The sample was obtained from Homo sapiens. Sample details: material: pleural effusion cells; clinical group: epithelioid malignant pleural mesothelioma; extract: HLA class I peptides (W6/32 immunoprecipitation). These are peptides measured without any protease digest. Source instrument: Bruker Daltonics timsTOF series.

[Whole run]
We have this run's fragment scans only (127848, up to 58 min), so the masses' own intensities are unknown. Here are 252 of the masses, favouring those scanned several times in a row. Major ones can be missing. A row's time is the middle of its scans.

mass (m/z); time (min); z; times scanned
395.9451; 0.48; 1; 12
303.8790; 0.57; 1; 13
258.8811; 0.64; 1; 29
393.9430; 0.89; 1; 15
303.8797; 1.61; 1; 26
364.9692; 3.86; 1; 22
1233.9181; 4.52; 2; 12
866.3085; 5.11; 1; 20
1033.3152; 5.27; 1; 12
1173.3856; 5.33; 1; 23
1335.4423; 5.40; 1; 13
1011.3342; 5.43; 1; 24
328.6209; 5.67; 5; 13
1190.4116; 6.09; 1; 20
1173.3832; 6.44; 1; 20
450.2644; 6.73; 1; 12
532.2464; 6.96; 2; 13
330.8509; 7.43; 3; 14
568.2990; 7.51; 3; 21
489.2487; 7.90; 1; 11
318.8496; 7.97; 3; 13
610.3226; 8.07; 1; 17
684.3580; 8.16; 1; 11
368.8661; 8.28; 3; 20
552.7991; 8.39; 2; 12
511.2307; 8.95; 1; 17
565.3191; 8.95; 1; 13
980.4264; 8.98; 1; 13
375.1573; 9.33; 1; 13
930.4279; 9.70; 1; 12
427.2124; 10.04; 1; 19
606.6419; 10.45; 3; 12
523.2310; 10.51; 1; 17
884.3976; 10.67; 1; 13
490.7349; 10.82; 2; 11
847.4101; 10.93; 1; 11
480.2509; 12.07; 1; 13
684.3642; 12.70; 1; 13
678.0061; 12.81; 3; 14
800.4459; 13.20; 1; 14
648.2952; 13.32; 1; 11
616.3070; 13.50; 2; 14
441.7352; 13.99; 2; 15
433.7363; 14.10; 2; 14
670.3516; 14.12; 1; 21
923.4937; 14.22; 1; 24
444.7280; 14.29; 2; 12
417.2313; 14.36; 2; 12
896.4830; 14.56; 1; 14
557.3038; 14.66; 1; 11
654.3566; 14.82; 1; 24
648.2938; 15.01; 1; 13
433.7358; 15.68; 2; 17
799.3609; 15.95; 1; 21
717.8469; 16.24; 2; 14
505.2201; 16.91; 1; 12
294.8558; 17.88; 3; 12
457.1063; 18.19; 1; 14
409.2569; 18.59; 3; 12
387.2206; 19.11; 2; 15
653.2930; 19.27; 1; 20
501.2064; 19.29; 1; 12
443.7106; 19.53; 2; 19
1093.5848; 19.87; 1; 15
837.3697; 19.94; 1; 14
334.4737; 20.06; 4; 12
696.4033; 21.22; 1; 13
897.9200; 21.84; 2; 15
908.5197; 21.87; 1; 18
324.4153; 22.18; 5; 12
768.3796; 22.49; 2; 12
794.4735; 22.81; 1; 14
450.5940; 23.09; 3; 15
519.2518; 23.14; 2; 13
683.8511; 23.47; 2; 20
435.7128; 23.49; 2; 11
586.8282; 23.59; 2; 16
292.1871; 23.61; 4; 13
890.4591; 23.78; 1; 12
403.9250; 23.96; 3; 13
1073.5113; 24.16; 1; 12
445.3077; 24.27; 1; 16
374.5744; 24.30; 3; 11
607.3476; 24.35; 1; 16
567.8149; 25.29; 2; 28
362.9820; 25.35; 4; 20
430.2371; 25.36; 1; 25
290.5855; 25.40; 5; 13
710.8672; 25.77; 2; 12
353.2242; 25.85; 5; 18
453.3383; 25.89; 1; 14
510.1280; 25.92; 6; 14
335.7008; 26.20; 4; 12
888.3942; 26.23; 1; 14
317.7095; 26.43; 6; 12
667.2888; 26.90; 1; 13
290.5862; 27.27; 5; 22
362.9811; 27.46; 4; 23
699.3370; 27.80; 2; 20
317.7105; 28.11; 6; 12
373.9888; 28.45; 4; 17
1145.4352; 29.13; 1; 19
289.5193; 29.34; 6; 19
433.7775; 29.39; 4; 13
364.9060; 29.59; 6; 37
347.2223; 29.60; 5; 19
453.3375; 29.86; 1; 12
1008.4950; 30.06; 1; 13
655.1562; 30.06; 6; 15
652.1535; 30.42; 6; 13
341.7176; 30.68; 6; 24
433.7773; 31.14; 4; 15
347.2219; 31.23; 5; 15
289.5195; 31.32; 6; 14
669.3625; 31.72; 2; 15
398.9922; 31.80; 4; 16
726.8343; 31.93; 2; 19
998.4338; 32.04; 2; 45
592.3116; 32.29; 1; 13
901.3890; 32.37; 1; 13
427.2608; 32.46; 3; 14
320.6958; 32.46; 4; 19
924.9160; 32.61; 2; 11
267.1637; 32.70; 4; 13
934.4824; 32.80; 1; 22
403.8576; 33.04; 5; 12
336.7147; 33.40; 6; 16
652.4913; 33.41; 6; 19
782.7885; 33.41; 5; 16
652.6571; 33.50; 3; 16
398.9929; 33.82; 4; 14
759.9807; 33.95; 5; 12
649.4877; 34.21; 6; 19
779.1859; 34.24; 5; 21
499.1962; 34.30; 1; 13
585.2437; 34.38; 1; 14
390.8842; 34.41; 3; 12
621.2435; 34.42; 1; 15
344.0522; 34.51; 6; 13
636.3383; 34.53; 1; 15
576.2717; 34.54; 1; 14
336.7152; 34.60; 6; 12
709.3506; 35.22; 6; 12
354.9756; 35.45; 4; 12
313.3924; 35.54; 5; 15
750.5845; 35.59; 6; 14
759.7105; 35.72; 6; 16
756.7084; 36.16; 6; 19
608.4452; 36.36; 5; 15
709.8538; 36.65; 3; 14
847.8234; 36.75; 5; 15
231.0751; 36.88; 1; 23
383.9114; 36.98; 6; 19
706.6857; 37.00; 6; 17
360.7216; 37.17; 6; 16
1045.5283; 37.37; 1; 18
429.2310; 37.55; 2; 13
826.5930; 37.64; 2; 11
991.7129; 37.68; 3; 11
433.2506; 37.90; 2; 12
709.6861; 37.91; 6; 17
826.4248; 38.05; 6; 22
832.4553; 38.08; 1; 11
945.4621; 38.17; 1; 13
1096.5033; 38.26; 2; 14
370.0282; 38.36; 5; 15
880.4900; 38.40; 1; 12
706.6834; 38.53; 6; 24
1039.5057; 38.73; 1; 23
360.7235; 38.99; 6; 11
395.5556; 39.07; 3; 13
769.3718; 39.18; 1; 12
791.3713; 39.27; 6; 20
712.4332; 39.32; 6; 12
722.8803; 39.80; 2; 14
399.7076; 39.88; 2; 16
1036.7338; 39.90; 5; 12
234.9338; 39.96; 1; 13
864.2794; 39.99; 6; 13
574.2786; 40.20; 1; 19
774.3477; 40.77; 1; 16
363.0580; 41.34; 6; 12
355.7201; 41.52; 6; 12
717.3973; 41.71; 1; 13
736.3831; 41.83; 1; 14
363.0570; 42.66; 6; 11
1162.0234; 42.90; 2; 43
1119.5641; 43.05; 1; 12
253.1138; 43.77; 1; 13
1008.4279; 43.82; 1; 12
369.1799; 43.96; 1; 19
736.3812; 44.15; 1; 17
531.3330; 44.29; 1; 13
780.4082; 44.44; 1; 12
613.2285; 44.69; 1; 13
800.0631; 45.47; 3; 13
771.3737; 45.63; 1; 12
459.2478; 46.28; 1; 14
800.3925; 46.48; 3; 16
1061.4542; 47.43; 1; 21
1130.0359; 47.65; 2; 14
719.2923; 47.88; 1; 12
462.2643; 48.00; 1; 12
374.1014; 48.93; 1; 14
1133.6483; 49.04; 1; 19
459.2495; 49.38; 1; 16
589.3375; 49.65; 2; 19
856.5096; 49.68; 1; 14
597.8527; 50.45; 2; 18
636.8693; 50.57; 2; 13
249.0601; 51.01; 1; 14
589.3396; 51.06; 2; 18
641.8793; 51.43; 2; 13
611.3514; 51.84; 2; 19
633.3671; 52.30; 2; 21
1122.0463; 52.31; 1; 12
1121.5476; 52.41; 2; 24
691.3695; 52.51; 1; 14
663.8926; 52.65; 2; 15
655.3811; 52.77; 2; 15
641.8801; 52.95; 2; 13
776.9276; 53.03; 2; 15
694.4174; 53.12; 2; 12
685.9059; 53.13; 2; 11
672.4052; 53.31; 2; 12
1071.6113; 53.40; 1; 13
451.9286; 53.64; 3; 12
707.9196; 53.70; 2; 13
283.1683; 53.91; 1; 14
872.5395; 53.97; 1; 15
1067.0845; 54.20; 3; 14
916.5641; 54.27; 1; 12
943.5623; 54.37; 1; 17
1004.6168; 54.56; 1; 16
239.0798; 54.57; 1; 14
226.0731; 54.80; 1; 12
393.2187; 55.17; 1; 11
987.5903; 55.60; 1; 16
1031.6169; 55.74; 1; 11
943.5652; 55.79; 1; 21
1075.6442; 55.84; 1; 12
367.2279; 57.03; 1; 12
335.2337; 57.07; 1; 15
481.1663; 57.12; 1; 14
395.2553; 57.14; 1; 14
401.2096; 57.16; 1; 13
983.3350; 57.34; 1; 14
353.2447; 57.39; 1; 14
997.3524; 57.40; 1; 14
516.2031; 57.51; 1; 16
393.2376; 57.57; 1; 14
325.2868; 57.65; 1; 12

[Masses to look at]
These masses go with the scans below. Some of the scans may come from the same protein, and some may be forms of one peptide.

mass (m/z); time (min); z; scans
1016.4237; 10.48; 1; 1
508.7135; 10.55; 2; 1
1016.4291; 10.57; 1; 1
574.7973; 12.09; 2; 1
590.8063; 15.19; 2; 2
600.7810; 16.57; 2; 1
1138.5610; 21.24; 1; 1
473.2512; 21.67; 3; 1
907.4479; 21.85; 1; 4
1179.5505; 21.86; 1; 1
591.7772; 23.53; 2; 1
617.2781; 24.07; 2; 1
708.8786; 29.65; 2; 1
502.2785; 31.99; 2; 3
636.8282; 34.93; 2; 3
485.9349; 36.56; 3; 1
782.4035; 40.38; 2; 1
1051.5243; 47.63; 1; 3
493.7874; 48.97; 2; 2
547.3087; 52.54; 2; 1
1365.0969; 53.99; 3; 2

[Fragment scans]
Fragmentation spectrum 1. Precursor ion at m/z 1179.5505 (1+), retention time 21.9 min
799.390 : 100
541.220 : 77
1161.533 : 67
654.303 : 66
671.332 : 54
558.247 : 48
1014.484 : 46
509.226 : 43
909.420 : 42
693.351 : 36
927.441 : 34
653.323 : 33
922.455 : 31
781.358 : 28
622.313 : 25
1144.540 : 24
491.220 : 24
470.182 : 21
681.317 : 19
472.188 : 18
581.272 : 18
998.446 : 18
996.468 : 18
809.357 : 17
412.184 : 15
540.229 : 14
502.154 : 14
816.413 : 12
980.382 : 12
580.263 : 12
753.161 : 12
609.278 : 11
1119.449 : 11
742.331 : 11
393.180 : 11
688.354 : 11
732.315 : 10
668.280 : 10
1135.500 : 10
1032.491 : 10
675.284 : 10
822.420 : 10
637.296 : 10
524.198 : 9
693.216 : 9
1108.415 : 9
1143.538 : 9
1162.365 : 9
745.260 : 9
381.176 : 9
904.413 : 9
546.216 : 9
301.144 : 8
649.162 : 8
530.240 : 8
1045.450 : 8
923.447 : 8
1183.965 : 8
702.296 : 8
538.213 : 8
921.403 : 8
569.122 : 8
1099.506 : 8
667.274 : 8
What each peak is: y3 +QSF 381.176 | y4 +Q 509.226 | y5 +L 622.313 | y6 +A 693.351 | y8 +TQ 922.455 | b5 558.247 | b6 +L 671.332 | b7 +Q 799.390 | b8 +Q 927.441 | b9 +S 1014.484 | y4-H2O 491.220 | b5-H2O 540.229 | b5-NH3 541.220 | b6-H2O 653.323 | b6-NH3 654.303 | b8-H2O 909.420 | b9-H2O 996.468 | precursor-H2O 1161.533 | internal TQA 301.144 | y8 iso1 923.447
Leading candidate: QETQALQQSF (almost certain, 99%)

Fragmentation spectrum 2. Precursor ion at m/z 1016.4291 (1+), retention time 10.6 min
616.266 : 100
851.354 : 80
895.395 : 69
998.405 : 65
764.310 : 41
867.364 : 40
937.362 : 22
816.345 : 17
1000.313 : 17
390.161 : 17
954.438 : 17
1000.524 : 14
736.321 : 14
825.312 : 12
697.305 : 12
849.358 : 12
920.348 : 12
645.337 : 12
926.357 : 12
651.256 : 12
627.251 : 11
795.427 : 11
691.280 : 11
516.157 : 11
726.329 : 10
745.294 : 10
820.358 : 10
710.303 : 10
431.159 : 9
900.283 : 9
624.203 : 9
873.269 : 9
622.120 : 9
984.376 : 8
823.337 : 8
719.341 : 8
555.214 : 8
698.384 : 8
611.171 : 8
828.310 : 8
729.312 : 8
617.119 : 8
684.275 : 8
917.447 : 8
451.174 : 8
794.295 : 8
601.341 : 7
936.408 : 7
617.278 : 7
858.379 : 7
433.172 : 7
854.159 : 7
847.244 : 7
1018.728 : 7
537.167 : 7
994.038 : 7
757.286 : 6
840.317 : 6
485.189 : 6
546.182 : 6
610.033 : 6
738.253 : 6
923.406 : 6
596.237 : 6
What each peak is: y3 +HSF 390.161 | y5 +PE 616.266 | y6 +E 745.294 | y7 +A 816.345 | b6 627.251 | b7 +H 764.310 | b8 +S 851.354 | a7 736.321 | a8 823.337 | precursor-H2O 998.405 | y5 iso1 617.278
Leading candidate: AEAEPEHSF (almost certain, 99%)

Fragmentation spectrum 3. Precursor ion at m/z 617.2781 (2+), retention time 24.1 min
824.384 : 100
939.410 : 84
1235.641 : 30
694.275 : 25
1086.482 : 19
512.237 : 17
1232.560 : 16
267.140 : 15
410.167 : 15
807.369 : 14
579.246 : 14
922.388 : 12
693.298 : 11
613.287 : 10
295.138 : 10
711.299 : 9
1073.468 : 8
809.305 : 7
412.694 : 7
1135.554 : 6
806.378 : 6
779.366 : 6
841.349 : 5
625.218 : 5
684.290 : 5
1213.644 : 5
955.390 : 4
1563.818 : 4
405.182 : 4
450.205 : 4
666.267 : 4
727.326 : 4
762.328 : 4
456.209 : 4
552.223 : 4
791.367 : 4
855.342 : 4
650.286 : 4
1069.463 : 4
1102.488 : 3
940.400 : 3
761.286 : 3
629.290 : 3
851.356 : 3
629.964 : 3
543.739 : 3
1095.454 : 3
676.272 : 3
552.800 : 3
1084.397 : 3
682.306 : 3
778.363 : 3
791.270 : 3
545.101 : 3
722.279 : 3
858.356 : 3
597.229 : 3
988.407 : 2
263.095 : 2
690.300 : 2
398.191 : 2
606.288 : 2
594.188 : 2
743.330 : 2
What each peak is: y4 512.237 | y5 +T 613.287 | y6 +N 727.326 | y7 +P 824.384 | y7++ 412.694 | y8 +D 939.410 | y9 +F 1086.482 | y9++ 543.739 | b2 +FF 295.138 | b3 +D 410.167 | b8 988.407 | y7-H2O 806.378 | y7-NH3 807.369 | y8-NH3 922.388 | y9-NH3 1069.463 | b7-H2O 841.349 | a2 267.140 | internal FD 263.095 | internal PNTH 450.205 | internal PNTHE 579.246 | internal PNTHEN 693.298 | y8 iso1 940.400
Leading candidate: FFDPNTHENL (almost certain, 99%)

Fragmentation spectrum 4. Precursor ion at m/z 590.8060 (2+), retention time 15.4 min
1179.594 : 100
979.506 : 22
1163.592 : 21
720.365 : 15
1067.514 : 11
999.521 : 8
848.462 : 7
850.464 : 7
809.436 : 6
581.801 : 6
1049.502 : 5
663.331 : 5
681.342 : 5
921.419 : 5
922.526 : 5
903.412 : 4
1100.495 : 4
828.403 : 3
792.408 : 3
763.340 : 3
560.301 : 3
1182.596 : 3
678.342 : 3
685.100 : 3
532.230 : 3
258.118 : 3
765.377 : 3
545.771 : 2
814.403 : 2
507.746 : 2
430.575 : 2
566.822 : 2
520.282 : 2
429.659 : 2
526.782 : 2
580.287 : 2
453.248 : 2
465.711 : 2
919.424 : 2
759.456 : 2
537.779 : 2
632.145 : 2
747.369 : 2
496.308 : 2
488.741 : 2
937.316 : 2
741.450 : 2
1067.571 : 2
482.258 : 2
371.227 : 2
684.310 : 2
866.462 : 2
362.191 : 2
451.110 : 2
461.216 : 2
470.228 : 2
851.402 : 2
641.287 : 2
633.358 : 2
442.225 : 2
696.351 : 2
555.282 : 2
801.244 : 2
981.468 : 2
What each peak is: y5 681.342 | y6 +K 809.436 | y7 +I 922.526 | b7 921.419 | b7++ 461.216 | b8 +K 1049.502 | y3-H2O 371.227 | y5-H2O 663.331 | y7-NH3++ 453.248 | b4-H2O 482.258 | b7-H2O 903.412 | precursor-H2O++ 581.801
Leading candidate: EEIKEYEKL (almost certain, 99%)

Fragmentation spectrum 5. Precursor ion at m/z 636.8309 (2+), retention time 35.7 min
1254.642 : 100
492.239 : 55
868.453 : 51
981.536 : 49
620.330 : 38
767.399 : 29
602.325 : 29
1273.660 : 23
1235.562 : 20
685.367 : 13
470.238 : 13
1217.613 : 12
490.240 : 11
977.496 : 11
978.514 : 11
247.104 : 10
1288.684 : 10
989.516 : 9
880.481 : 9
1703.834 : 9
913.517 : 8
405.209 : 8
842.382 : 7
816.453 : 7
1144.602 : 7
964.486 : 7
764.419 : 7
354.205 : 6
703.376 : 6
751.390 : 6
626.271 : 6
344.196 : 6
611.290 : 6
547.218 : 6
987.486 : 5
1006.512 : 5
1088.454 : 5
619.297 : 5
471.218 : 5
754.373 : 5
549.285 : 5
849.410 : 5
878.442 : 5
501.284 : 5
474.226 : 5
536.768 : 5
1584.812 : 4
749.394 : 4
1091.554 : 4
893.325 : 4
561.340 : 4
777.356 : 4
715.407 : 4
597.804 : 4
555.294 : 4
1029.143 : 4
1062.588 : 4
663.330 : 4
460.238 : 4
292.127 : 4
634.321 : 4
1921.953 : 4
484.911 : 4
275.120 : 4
What each peak is: y4 492.239 | y5 +K 620.330 | y6 +F 767.399 | y7 +T 868.453 | y8 +L 981.536 | y9 +Y 1144.602 | b2 +QY 292.127 | b3 +L 405.209 | b7 878.442 | b8 +Q 1006.512 | y4-H2O 474.226 | y5-H2O 602.325 | y6-H2O 749.394 | y8-NH3 964.486 | b8-NH3 989.516 | internal KPQ 354.205 | internal FKPQ 501.284
Leading candidate: QYLTFKPQTF (almost certain, 99%)

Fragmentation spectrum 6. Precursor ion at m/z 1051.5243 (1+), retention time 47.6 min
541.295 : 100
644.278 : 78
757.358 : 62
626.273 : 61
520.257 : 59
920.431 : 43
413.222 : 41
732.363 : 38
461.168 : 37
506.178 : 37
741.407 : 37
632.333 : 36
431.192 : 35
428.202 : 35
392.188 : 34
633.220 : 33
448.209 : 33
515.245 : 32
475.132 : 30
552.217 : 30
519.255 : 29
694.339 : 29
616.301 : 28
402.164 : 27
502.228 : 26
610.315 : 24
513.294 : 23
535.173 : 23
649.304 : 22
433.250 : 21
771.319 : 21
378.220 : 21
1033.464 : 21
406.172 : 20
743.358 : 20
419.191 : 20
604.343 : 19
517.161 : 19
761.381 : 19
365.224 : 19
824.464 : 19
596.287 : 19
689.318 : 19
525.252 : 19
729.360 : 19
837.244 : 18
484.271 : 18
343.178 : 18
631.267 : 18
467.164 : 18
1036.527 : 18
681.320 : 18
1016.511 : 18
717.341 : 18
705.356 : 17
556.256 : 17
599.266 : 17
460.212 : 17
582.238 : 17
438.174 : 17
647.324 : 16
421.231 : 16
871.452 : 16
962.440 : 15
What each peak is: b4 402.164 | b5 +I 515.245 | b6 +E 644.278 | b7 +L 757.358 | b8 +Y 920.431 | b6-H2O 626.273
Leading candidate: SEQGIELYL (almost certain, 98%)

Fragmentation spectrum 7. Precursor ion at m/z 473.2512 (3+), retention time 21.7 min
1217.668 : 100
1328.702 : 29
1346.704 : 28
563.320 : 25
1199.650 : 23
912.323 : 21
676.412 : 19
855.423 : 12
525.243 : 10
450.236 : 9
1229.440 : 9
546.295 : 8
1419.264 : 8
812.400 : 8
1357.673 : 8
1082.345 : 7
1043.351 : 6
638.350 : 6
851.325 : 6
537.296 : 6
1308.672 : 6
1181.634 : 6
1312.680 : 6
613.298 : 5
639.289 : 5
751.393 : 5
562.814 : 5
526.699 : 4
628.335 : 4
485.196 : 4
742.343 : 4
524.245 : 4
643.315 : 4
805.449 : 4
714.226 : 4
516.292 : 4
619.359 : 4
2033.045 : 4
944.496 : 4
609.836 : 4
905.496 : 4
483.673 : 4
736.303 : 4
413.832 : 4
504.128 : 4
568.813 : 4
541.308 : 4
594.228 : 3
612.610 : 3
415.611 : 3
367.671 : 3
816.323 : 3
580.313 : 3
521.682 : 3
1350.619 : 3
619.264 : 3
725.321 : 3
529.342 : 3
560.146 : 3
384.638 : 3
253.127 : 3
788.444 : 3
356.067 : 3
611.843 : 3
What each peak is: y3 +RQF 450.236 | y4 +L 563.320 | y5 +L 676.412 | y6 +E 805.449 | y9 +QRQ 1217.668 | y10 +E 1346.704 | b5 613.298 | b6 +E 742.343 | b7 +L 855.423 | b9++ +LR 562.814 | y4-NH3 546.295 | y9-H2O 1199.650 | y10-H2O 1328.702 | b6-NH3 725.321
Leading candidate: AEQRQELLRQF (almost certain, 99%)

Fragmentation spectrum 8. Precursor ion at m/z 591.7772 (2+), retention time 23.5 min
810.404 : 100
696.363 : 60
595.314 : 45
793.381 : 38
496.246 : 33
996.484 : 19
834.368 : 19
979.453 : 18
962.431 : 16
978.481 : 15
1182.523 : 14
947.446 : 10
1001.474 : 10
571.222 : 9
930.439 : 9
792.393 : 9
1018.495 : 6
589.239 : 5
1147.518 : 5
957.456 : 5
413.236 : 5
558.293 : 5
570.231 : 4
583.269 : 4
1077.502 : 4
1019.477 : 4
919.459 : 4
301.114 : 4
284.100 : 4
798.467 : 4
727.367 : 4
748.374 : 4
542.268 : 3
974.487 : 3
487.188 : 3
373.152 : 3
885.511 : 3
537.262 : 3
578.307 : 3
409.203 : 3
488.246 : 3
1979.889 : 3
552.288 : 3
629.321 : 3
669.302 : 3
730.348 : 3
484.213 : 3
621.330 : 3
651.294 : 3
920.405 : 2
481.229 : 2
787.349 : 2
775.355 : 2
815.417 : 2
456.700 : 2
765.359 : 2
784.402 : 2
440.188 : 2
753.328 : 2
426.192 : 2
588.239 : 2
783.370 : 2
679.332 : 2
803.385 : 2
What each peak is: y4 496.246 | y5 +V 595.314 | y6 +T 696.363 | y7 +N 810.404 | y8 +W 996.484 | b3 +DAW 373.152 | b4 +N 487.188 | b5 +T 588.239 | b8 +VSR 930.439 | b9 +A 1001.474 | y6-NH3 679.332 | y7-H2O 792.393 | y7-NH3 793.381 | y8-H2O 978.481 | y8-NH3 979.453 | b5-H2O 570.231 | b6-H2O 669.302 | precursor-NH3++ 583.269
Leading candidate: DAWNTVSRAY (almost certain, 99%)

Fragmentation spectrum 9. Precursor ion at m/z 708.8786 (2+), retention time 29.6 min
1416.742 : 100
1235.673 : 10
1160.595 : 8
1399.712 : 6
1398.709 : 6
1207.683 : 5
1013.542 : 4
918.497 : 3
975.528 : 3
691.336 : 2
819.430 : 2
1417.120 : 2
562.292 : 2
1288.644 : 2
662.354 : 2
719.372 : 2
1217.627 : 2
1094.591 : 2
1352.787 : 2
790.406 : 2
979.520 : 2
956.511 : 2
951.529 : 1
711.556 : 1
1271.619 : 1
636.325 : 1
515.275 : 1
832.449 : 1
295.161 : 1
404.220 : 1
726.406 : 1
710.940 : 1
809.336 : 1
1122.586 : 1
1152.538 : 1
What each peak is: y2 +LY 295.161 | y6 726.406 | y8 +TE 956.511 | y9 +G 1013.542 | y10 +F 1160.595 | y11 +Q 1288.644 | b3 +KQF 404.220 | b5 +GT 562.292 | b6 +E 691.336 | b7 +K 819.430 | b8 +V 918.497 | b9 +G 975.528 | b10 +F 1122.586 | b11 +L 1235.673 | y11-NH3 1271.619 | y11-NH3++ 636.325 | a10 1094.591 | a11 1207.683 | precursor 1416.742
Leading candidate: KQFGTEKVGFLY (almost certain, 99%)

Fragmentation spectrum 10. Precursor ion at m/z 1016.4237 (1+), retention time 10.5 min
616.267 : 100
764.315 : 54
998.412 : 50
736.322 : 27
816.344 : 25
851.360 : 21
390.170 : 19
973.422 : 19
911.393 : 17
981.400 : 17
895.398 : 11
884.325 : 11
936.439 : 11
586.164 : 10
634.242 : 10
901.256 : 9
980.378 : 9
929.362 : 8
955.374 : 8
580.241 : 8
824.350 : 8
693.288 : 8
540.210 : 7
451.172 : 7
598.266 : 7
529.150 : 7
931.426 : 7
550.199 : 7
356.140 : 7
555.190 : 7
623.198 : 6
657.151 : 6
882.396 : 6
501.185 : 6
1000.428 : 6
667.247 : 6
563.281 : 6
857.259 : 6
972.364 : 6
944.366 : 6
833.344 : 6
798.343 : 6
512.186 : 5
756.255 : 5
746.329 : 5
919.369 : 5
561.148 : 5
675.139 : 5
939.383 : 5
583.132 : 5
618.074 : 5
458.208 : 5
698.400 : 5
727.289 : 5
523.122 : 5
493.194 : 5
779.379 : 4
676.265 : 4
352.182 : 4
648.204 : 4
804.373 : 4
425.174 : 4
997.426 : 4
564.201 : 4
Same precursor as scan 2 and at about the same time. Shared peaks include scan 2's b7, y3, y5 and y7.
What each peak is: y3 +HSF 390.170 | y5 +PE 616.267 | y7 +AE 816.344 | b7 764.315 | a7 736.322 | precursor-H2O 998.412 | internal EPE 356.140 | internal EPEH 493.194
Leading candidate: AEAEPEHSF (almost certain, 99%)

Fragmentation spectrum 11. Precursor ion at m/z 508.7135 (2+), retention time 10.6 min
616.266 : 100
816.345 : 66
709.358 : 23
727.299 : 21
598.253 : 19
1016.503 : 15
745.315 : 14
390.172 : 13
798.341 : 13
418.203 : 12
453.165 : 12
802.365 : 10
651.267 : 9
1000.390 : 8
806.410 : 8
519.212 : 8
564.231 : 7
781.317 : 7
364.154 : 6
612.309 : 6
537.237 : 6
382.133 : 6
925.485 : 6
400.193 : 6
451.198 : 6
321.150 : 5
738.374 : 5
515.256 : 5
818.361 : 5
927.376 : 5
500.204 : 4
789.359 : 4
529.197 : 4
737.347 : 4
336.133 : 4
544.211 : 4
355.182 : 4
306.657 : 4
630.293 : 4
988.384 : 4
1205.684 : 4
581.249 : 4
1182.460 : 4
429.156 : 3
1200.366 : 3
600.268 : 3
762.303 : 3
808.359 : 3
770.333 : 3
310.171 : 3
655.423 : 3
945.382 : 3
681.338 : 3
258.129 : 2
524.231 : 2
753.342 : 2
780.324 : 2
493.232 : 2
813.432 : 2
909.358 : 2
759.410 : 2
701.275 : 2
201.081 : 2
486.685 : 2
The same neutral mass as scan 10, at another charge and at about the same time. Recurring here: scan 10's y3, y5 and y7.
What each peak is: y3 +HSF 390.172 | y4 +E 519.212 | y5 +P 616.266 | y6 +E 745.315 | y7 +A 816.345 | y8 +E 945.382 | b2 +AE 201.081 | y5-H2O 598.253 | y6-H2O 727.299 | y6-H2O++ 364.154 | y7-H2O 798.341 | y8-H2O 927.376 | precursor-NH3++ 500.204
Leading candidate: AEAEPEHSF (almost certain, 99%)

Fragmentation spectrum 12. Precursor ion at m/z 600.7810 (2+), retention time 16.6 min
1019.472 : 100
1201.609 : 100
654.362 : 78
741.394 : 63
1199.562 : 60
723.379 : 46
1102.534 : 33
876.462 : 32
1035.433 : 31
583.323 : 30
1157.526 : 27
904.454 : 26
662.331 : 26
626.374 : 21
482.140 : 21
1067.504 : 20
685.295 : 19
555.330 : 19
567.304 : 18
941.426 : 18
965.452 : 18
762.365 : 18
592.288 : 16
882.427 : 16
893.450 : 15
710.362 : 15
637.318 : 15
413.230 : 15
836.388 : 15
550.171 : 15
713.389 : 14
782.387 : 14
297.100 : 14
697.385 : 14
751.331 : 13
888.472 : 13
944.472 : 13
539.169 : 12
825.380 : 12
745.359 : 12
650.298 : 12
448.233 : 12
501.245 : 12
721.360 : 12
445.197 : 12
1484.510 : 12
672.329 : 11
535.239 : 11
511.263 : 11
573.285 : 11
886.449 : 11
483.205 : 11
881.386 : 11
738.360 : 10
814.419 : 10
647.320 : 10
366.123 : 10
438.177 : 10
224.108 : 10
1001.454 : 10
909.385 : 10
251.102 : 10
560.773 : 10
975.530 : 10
What each peak is: y2 +DY 297.100 | b3 +RQQ 413.230 | b5 +GL 583.323 | b6 +A 654.362 | b7 +S 741.394 | b8 +Y 904.454 | b9 +D 1019.472 | b7-H2O 723.379 | b8-H2O 886.449 | b9-H2O 1001.454 | b9-H2O++ 501.245 | a5 555.330 | a6 626.374 | a7 713.389 | a8 876.462 | internal SYD 366.123
Leading candidate: RQQGLASYDY (almost certain, 99%)

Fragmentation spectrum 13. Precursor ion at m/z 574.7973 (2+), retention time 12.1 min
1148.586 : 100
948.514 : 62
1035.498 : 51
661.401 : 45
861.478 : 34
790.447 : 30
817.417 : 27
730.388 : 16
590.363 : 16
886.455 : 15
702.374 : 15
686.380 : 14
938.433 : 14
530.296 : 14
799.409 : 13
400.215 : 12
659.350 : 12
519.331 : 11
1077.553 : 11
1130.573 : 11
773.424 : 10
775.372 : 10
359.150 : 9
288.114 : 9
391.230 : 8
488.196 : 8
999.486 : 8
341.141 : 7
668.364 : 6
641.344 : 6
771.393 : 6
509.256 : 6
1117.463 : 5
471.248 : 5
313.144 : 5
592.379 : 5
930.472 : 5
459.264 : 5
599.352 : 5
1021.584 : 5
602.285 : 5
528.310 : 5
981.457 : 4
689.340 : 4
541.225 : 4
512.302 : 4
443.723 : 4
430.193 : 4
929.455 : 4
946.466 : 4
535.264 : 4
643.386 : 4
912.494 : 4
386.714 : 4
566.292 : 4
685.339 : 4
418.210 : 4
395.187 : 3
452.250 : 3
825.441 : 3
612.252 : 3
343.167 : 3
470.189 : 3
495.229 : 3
What each peak is: y3 +KML 391.230 | y4 +K 519.331 | y5 +A 590.363 | y6 +A 661.401 | y7 +E 790.447 | y8 +A 861.478 | y9 +S 948.514 | y10 +E 1077.553 | b3 +AES 288.114 | b4 +A 359.150 | b5 +E 488.196 | b9 886.455 | b9++ 443.723 | b10++ +M 509.256 | y7-NH3 773.424 | y7-H2O++ 386.714 | y9-H2O 930.472 | b4-H2O 341.141 | b5-H2O 470.189 | b6-H2O 541.225 | b7-H2O 612.252 | b10-H2O 999.486 | precursor-NH3++ 566.292 | precursor 1148.586 | internal EAAK 400.215 | internal AKKM 459.264
Leading candidate: AESAEAAKKML (almost certain, 99%)

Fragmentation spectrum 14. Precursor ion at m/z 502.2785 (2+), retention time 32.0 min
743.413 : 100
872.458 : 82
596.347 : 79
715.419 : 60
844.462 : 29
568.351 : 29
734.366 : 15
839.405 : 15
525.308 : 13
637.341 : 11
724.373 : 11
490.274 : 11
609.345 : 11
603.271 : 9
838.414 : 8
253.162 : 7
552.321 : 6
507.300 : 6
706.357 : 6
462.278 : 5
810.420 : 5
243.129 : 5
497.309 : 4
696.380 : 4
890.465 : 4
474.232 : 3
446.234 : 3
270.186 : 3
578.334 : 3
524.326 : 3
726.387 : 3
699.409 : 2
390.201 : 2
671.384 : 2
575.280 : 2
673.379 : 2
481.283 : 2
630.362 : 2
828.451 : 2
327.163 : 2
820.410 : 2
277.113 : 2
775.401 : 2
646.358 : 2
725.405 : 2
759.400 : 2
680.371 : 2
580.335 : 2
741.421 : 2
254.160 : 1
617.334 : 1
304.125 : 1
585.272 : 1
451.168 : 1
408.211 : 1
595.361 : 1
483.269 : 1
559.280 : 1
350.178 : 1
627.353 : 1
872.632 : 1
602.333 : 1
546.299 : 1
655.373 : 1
What each peak is: y3 +FEL 408.211 | y7 734.366 | y8 +R 890.465 | b2 +IR 270.186 | b5 +PGT 525.308 | b6 +A 596.347 | b7 +F 743.413 | b8 +E 872.458 | y2-H2O 243.129 | y3-H2O 390.201 | b2-NH3 253.162 | b5-H2O 507.300 | b6-H2O 578.334 | b7-H2O 725.405 | b7-NH3 726.387 | a5 497.309 | a6 568.351 | a7 715.419 | a8 844.462 | internal RP 254.160 | internal FE 277.113 | internal PGTA 327.163 | internal PGTAF 474.232 | internal PGTAFE 603.271
Leading candidate: IRPGTAFEL (almost certain, 99%)

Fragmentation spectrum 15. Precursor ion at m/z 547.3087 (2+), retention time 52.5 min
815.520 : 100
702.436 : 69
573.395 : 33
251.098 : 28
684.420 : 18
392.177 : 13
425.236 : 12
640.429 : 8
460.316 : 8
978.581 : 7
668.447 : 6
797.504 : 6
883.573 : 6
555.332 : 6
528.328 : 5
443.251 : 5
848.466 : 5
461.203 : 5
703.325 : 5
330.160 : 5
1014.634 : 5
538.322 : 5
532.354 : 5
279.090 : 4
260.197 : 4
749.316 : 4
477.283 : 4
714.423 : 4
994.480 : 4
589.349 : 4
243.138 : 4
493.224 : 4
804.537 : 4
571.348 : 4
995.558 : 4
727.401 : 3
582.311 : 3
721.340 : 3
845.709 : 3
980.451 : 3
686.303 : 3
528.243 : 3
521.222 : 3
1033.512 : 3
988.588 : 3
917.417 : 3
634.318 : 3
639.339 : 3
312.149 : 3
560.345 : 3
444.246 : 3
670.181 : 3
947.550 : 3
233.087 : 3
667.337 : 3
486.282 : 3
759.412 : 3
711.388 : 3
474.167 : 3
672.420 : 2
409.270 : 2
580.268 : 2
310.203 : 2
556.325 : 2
What each peak is: y2 +KL 260.197 | y4 +SL 460.316 | y5 +L 573.395 | y6 +E 702.436 | y7 +L 815.520 | y8 +Y 978.581 | b2 +DY 279.090 | b3 +L 392.177 | b4 +E 521.222 | b5 +L 634.318 | b6 +S 721.340 | y6-H2O 684.420 | y7-H2O 797.504 | b6-H2O 703.325 | a2 251.098 | a4 493.224 | internal ELS-H2O 312.149 | internal ELS 330.160 | internal LELS 443.251
Leading candidate: DYLELSLKL (almost certain, 99%)

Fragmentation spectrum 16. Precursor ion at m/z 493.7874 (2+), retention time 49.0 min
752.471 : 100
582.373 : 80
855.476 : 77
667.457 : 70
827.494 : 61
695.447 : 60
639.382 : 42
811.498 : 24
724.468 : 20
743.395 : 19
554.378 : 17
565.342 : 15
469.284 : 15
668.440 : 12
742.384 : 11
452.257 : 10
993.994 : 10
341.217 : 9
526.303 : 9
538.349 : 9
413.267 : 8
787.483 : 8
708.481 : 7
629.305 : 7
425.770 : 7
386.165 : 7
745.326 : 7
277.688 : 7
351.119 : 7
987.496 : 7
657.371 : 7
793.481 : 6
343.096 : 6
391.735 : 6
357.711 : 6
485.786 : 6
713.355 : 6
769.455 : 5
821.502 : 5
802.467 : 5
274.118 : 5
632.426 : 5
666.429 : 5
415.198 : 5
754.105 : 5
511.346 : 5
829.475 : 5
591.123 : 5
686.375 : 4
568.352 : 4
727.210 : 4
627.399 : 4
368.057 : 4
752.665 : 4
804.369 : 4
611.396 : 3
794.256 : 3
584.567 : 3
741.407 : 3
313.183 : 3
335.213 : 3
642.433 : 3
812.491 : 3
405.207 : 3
What each peak is: -
Leading candidate: not identified

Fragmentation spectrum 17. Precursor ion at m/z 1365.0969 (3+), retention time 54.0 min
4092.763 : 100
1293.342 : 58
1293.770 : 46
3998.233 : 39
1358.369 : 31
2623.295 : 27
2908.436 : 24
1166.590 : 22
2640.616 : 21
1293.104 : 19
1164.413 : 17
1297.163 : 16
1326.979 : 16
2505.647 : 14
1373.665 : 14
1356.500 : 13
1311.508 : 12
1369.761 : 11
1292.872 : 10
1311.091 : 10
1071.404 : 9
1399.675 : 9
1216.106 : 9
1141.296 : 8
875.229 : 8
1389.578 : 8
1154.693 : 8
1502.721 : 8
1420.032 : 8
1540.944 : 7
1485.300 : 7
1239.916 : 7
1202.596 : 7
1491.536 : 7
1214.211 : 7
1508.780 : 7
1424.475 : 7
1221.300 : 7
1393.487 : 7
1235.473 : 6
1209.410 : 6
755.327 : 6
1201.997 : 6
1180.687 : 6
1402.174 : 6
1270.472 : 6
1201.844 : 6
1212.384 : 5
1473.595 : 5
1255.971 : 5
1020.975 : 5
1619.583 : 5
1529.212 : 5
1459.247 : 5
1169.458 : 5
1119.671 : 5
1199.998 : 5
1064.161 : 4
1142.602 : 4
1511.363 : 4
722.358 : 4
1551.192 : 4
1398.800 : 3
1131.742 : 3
What each peak is: -
Leading candidate: unidentified

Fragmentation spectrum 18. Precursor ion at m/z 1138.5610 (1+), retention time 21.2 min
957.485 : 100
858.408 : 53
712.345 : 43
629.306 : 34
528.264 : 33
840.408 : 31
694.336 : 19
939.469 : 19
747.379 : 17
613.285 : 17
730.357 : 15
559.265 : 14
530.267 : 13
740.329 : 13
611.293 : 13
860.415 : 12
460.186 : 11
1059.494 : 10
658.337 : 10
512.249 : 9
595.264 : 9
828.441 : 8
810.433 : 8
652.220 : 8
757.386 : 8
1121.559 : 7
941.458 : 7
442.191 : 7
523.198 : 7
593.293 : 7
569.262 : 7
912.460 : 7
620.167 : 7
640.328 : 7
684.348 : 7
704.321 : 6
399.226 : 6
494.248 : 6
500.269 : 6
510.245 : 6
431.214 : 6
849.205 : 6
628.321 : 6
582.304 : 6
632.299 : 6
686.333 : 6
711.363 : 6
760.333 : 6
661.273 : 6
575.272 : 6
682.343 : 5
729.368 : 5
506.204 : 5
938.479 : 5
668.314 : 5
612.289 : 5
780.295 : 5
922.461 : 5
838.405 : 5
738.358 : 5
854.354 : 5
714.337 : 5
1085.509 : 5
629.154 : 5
What each peak is: y4 510.245 | y5 +T 611.293 | y6 +E 740.329 | y8 +VV 938.479 | b4 399.226 | b5 +E 528.264 | b6 +T 629.306 | b7 +T 730.357 | b8 +Q 858.408 | b9 +V 957.485 | y5-H2O 593.293 | b7-H2O 712.345 | b8-H2O 840.408 | b9-H2O 939.469 | a5 500.269 | precursor-NH3 1121.559 | internal VETT 431.214 | y5 iso1 612.289
Leading candidate: AEVVETTQVY (almost certain, 99%)

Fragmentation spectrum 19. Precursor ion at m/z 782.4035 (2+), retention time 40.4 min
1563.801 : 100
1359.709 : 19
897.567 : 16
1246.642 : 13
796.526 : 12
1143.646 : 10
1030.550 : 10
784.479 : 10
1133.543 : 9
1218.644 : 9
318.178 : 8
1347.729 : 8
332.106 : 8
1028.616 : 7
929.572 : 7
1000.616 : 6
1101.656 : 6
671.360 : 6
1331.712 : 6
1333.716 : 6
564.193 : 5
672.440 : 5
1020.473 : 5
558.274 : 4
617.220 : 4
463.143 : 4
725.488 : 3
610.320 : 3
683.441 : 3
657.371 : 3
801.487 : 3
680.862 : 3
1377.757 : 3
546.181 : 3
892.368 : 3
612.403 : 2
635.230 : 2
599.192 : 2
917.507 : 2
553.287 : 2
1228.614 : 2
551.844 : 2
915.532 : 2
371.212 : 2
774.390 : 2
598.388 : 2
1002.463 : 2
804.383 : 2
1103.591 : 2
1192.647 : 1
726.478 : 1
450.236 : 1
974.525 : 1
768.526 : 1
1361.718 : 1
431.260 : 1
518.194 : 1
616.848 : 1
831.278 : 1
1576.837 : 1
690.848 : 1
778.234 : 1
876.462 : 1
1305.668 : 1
What each peak is: y2 +LW 318.178 | y3 +L 431.260 | y5 +KL 672.440 | y6 +E 801.487 | y7 +K 929.572 | y8 +A 1000.616 | y9 +T 1101.656 | y10++ +M 616.848 | y11 +D 1347.729 | b3 +SED 332.106 | b4 +M 463.143 | b5 +T 564.193 | b6 +A 635.230 | b8 +KE 892.368 | b9 +K 1020.473 | b10 +L 1133.543 | b11 +L 1246.642 | b12 +L 1359.709 | b5-H2O 546.181 | b6-H2O 617.220 | b9-H2O 1002.463 | b10-H2O++ 558.274 | b11-H2O 1228.614 | b12-H2O++ 671.360 | a11 1218.644 | a12 1331.712 | precursor 1563.801
Leading candidate: SEDMTAKEKLLLW (almost certain, 99%)

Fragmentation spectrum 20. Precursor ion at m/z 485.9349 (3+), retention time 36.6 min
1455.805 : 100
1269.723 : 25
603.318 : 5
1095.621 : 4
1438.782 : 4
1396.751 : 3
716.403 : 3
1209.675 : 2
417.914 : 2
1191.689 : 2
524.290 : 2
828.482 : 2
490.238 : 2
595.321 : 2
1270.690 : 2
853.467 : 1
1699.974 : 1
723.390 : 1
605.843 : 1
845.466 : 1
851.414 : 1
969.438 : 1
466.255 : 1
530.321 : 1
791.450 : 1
What each peak is: y3 +ERW 490.238 | y4 +L 603.318 | y5 +L 716.403 | b9 1095.621 | b4-NH3 524.290 | b5-NH3 595.321 | b6-NH3 723.390 | precursor 1455.805
Leading candidate: RERVAQLLERW (highly likely, 90%)

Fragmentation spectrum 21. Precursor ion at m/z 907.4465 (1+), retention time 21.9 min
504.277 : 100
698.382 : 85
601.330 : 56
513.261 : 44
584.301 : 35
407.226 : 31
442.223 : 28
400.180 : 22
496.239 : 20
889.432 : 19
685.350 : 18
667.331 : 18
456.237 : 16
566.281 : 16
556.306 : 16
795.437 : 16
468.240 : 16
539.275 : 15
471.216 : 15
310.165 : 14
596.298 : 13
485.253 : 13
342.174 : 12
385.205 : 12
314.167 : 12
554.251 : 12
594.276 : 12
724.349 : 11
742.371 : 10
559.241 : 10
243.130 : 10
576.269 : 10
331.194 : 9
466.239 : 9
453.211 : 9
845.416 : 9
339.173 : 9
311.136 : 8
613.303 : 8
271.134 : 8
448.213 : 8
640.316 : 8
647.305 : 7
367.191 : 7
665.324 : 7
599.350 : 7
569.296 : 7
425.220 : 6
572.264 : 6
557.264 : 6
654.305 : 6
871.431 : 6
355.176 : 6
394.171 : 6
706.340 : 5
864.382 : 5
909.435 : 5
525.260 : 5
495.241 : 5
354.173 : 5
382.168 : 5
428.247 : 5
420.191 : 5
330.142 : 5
What each peak is: y5 466.239 | y6 +Q 594.276 | y7 +A 665.324 | b2 +LE 243.130 | b3 +A 314.167 | b4 +Q 442.223 | b5 +A 513.261 | b6 +A 584.301 | b7 +T 685.350 | b8 +G 742.371 | y5-H2O 448.213 | y6-H2O 576.269 | y7-H2O 647.305 | b5-H2O 495.241 | b5-NH3 496.239 | b6-H2O 566.281 | b7-H2O 667.331 | b8-H2O 724.349 | a6 556.306 | precursor-H2O 889.432 | internal AQA 271.134 | internal AQAA 342.174 | internal EAQA 400.180
Leading candidate: LEAQAATGF (almost certain, 99%)

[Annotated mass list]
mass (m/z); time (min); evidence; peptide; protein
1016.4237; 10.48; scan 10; AEAEPEHSF; PLEC
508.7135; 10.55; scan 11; AEAEPEHSF; PLEC
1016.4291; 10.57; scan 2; AEAEPEHSF; PLEC
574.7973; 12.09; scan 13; AESAEAAKKML; GBP2
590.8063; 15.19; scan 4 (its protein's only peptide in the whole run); EEIKEYEKL; GRK3 (rests on one peptide)
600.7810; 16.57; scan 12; RQQGLASYDY; PLEC
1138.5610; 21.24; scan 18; AEVVETTQVY; PLEC
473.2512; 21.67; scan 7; AEQRQELLRQF; PLEC
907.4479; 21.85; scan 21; LEAQAATGF; PLEC (or a close relative)
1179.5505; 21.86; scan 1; QETQALQQSF; PLEC
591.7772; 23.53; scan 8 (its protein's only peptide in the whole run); DAWNTVSRAY; TIMM13 (rests on one peptide)
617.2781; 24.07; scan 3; FFDPNTHENL; PLEC (or a close relative)
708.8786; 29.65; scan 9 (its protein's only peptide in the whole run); KQFGTEKVGFLY; ASAP3 (rests on one peptide)
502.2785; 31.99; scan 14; IRPGTAFEL; PLEC
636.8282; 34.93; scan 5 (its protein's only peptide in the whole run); QYLTFKPQTF; GALNT7 (rests on one peptide)
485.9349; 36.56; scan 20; RERVAQLLERW; PLEC
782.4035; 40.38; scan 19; SEDMTAKEKLLLW; PLEC
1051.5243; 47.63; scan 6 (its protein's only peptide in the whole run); SEQGIELYL; NOD2 (rests on one peptide)
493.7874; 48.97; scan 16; no label; -
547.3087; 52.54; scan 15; DYLELSLKL; GBP2
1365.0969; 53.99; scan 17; no label; -

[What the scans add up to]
- Scans 1, 2, 3, 7, 10, 11, 12, 14, 18, 19, 20 and 21: 10 peptides of Plectin (PLEC, Q15149). These scans cover residues 292-304, 1315-1325, 2623-2632, 2775-2783, 2990-2999, 3401-3411, 3526-3534, 3686-3695, 3770-3779 and 4095-4103 of its 4684 residues. 2 of the peptides could also come from a close relative.
- Scans 13 and 15: 2 peptides of Guanylate-binding protein 2 (GBP2, P32456). These scans cover residues 198-206 and 494-504 of its 591 residues.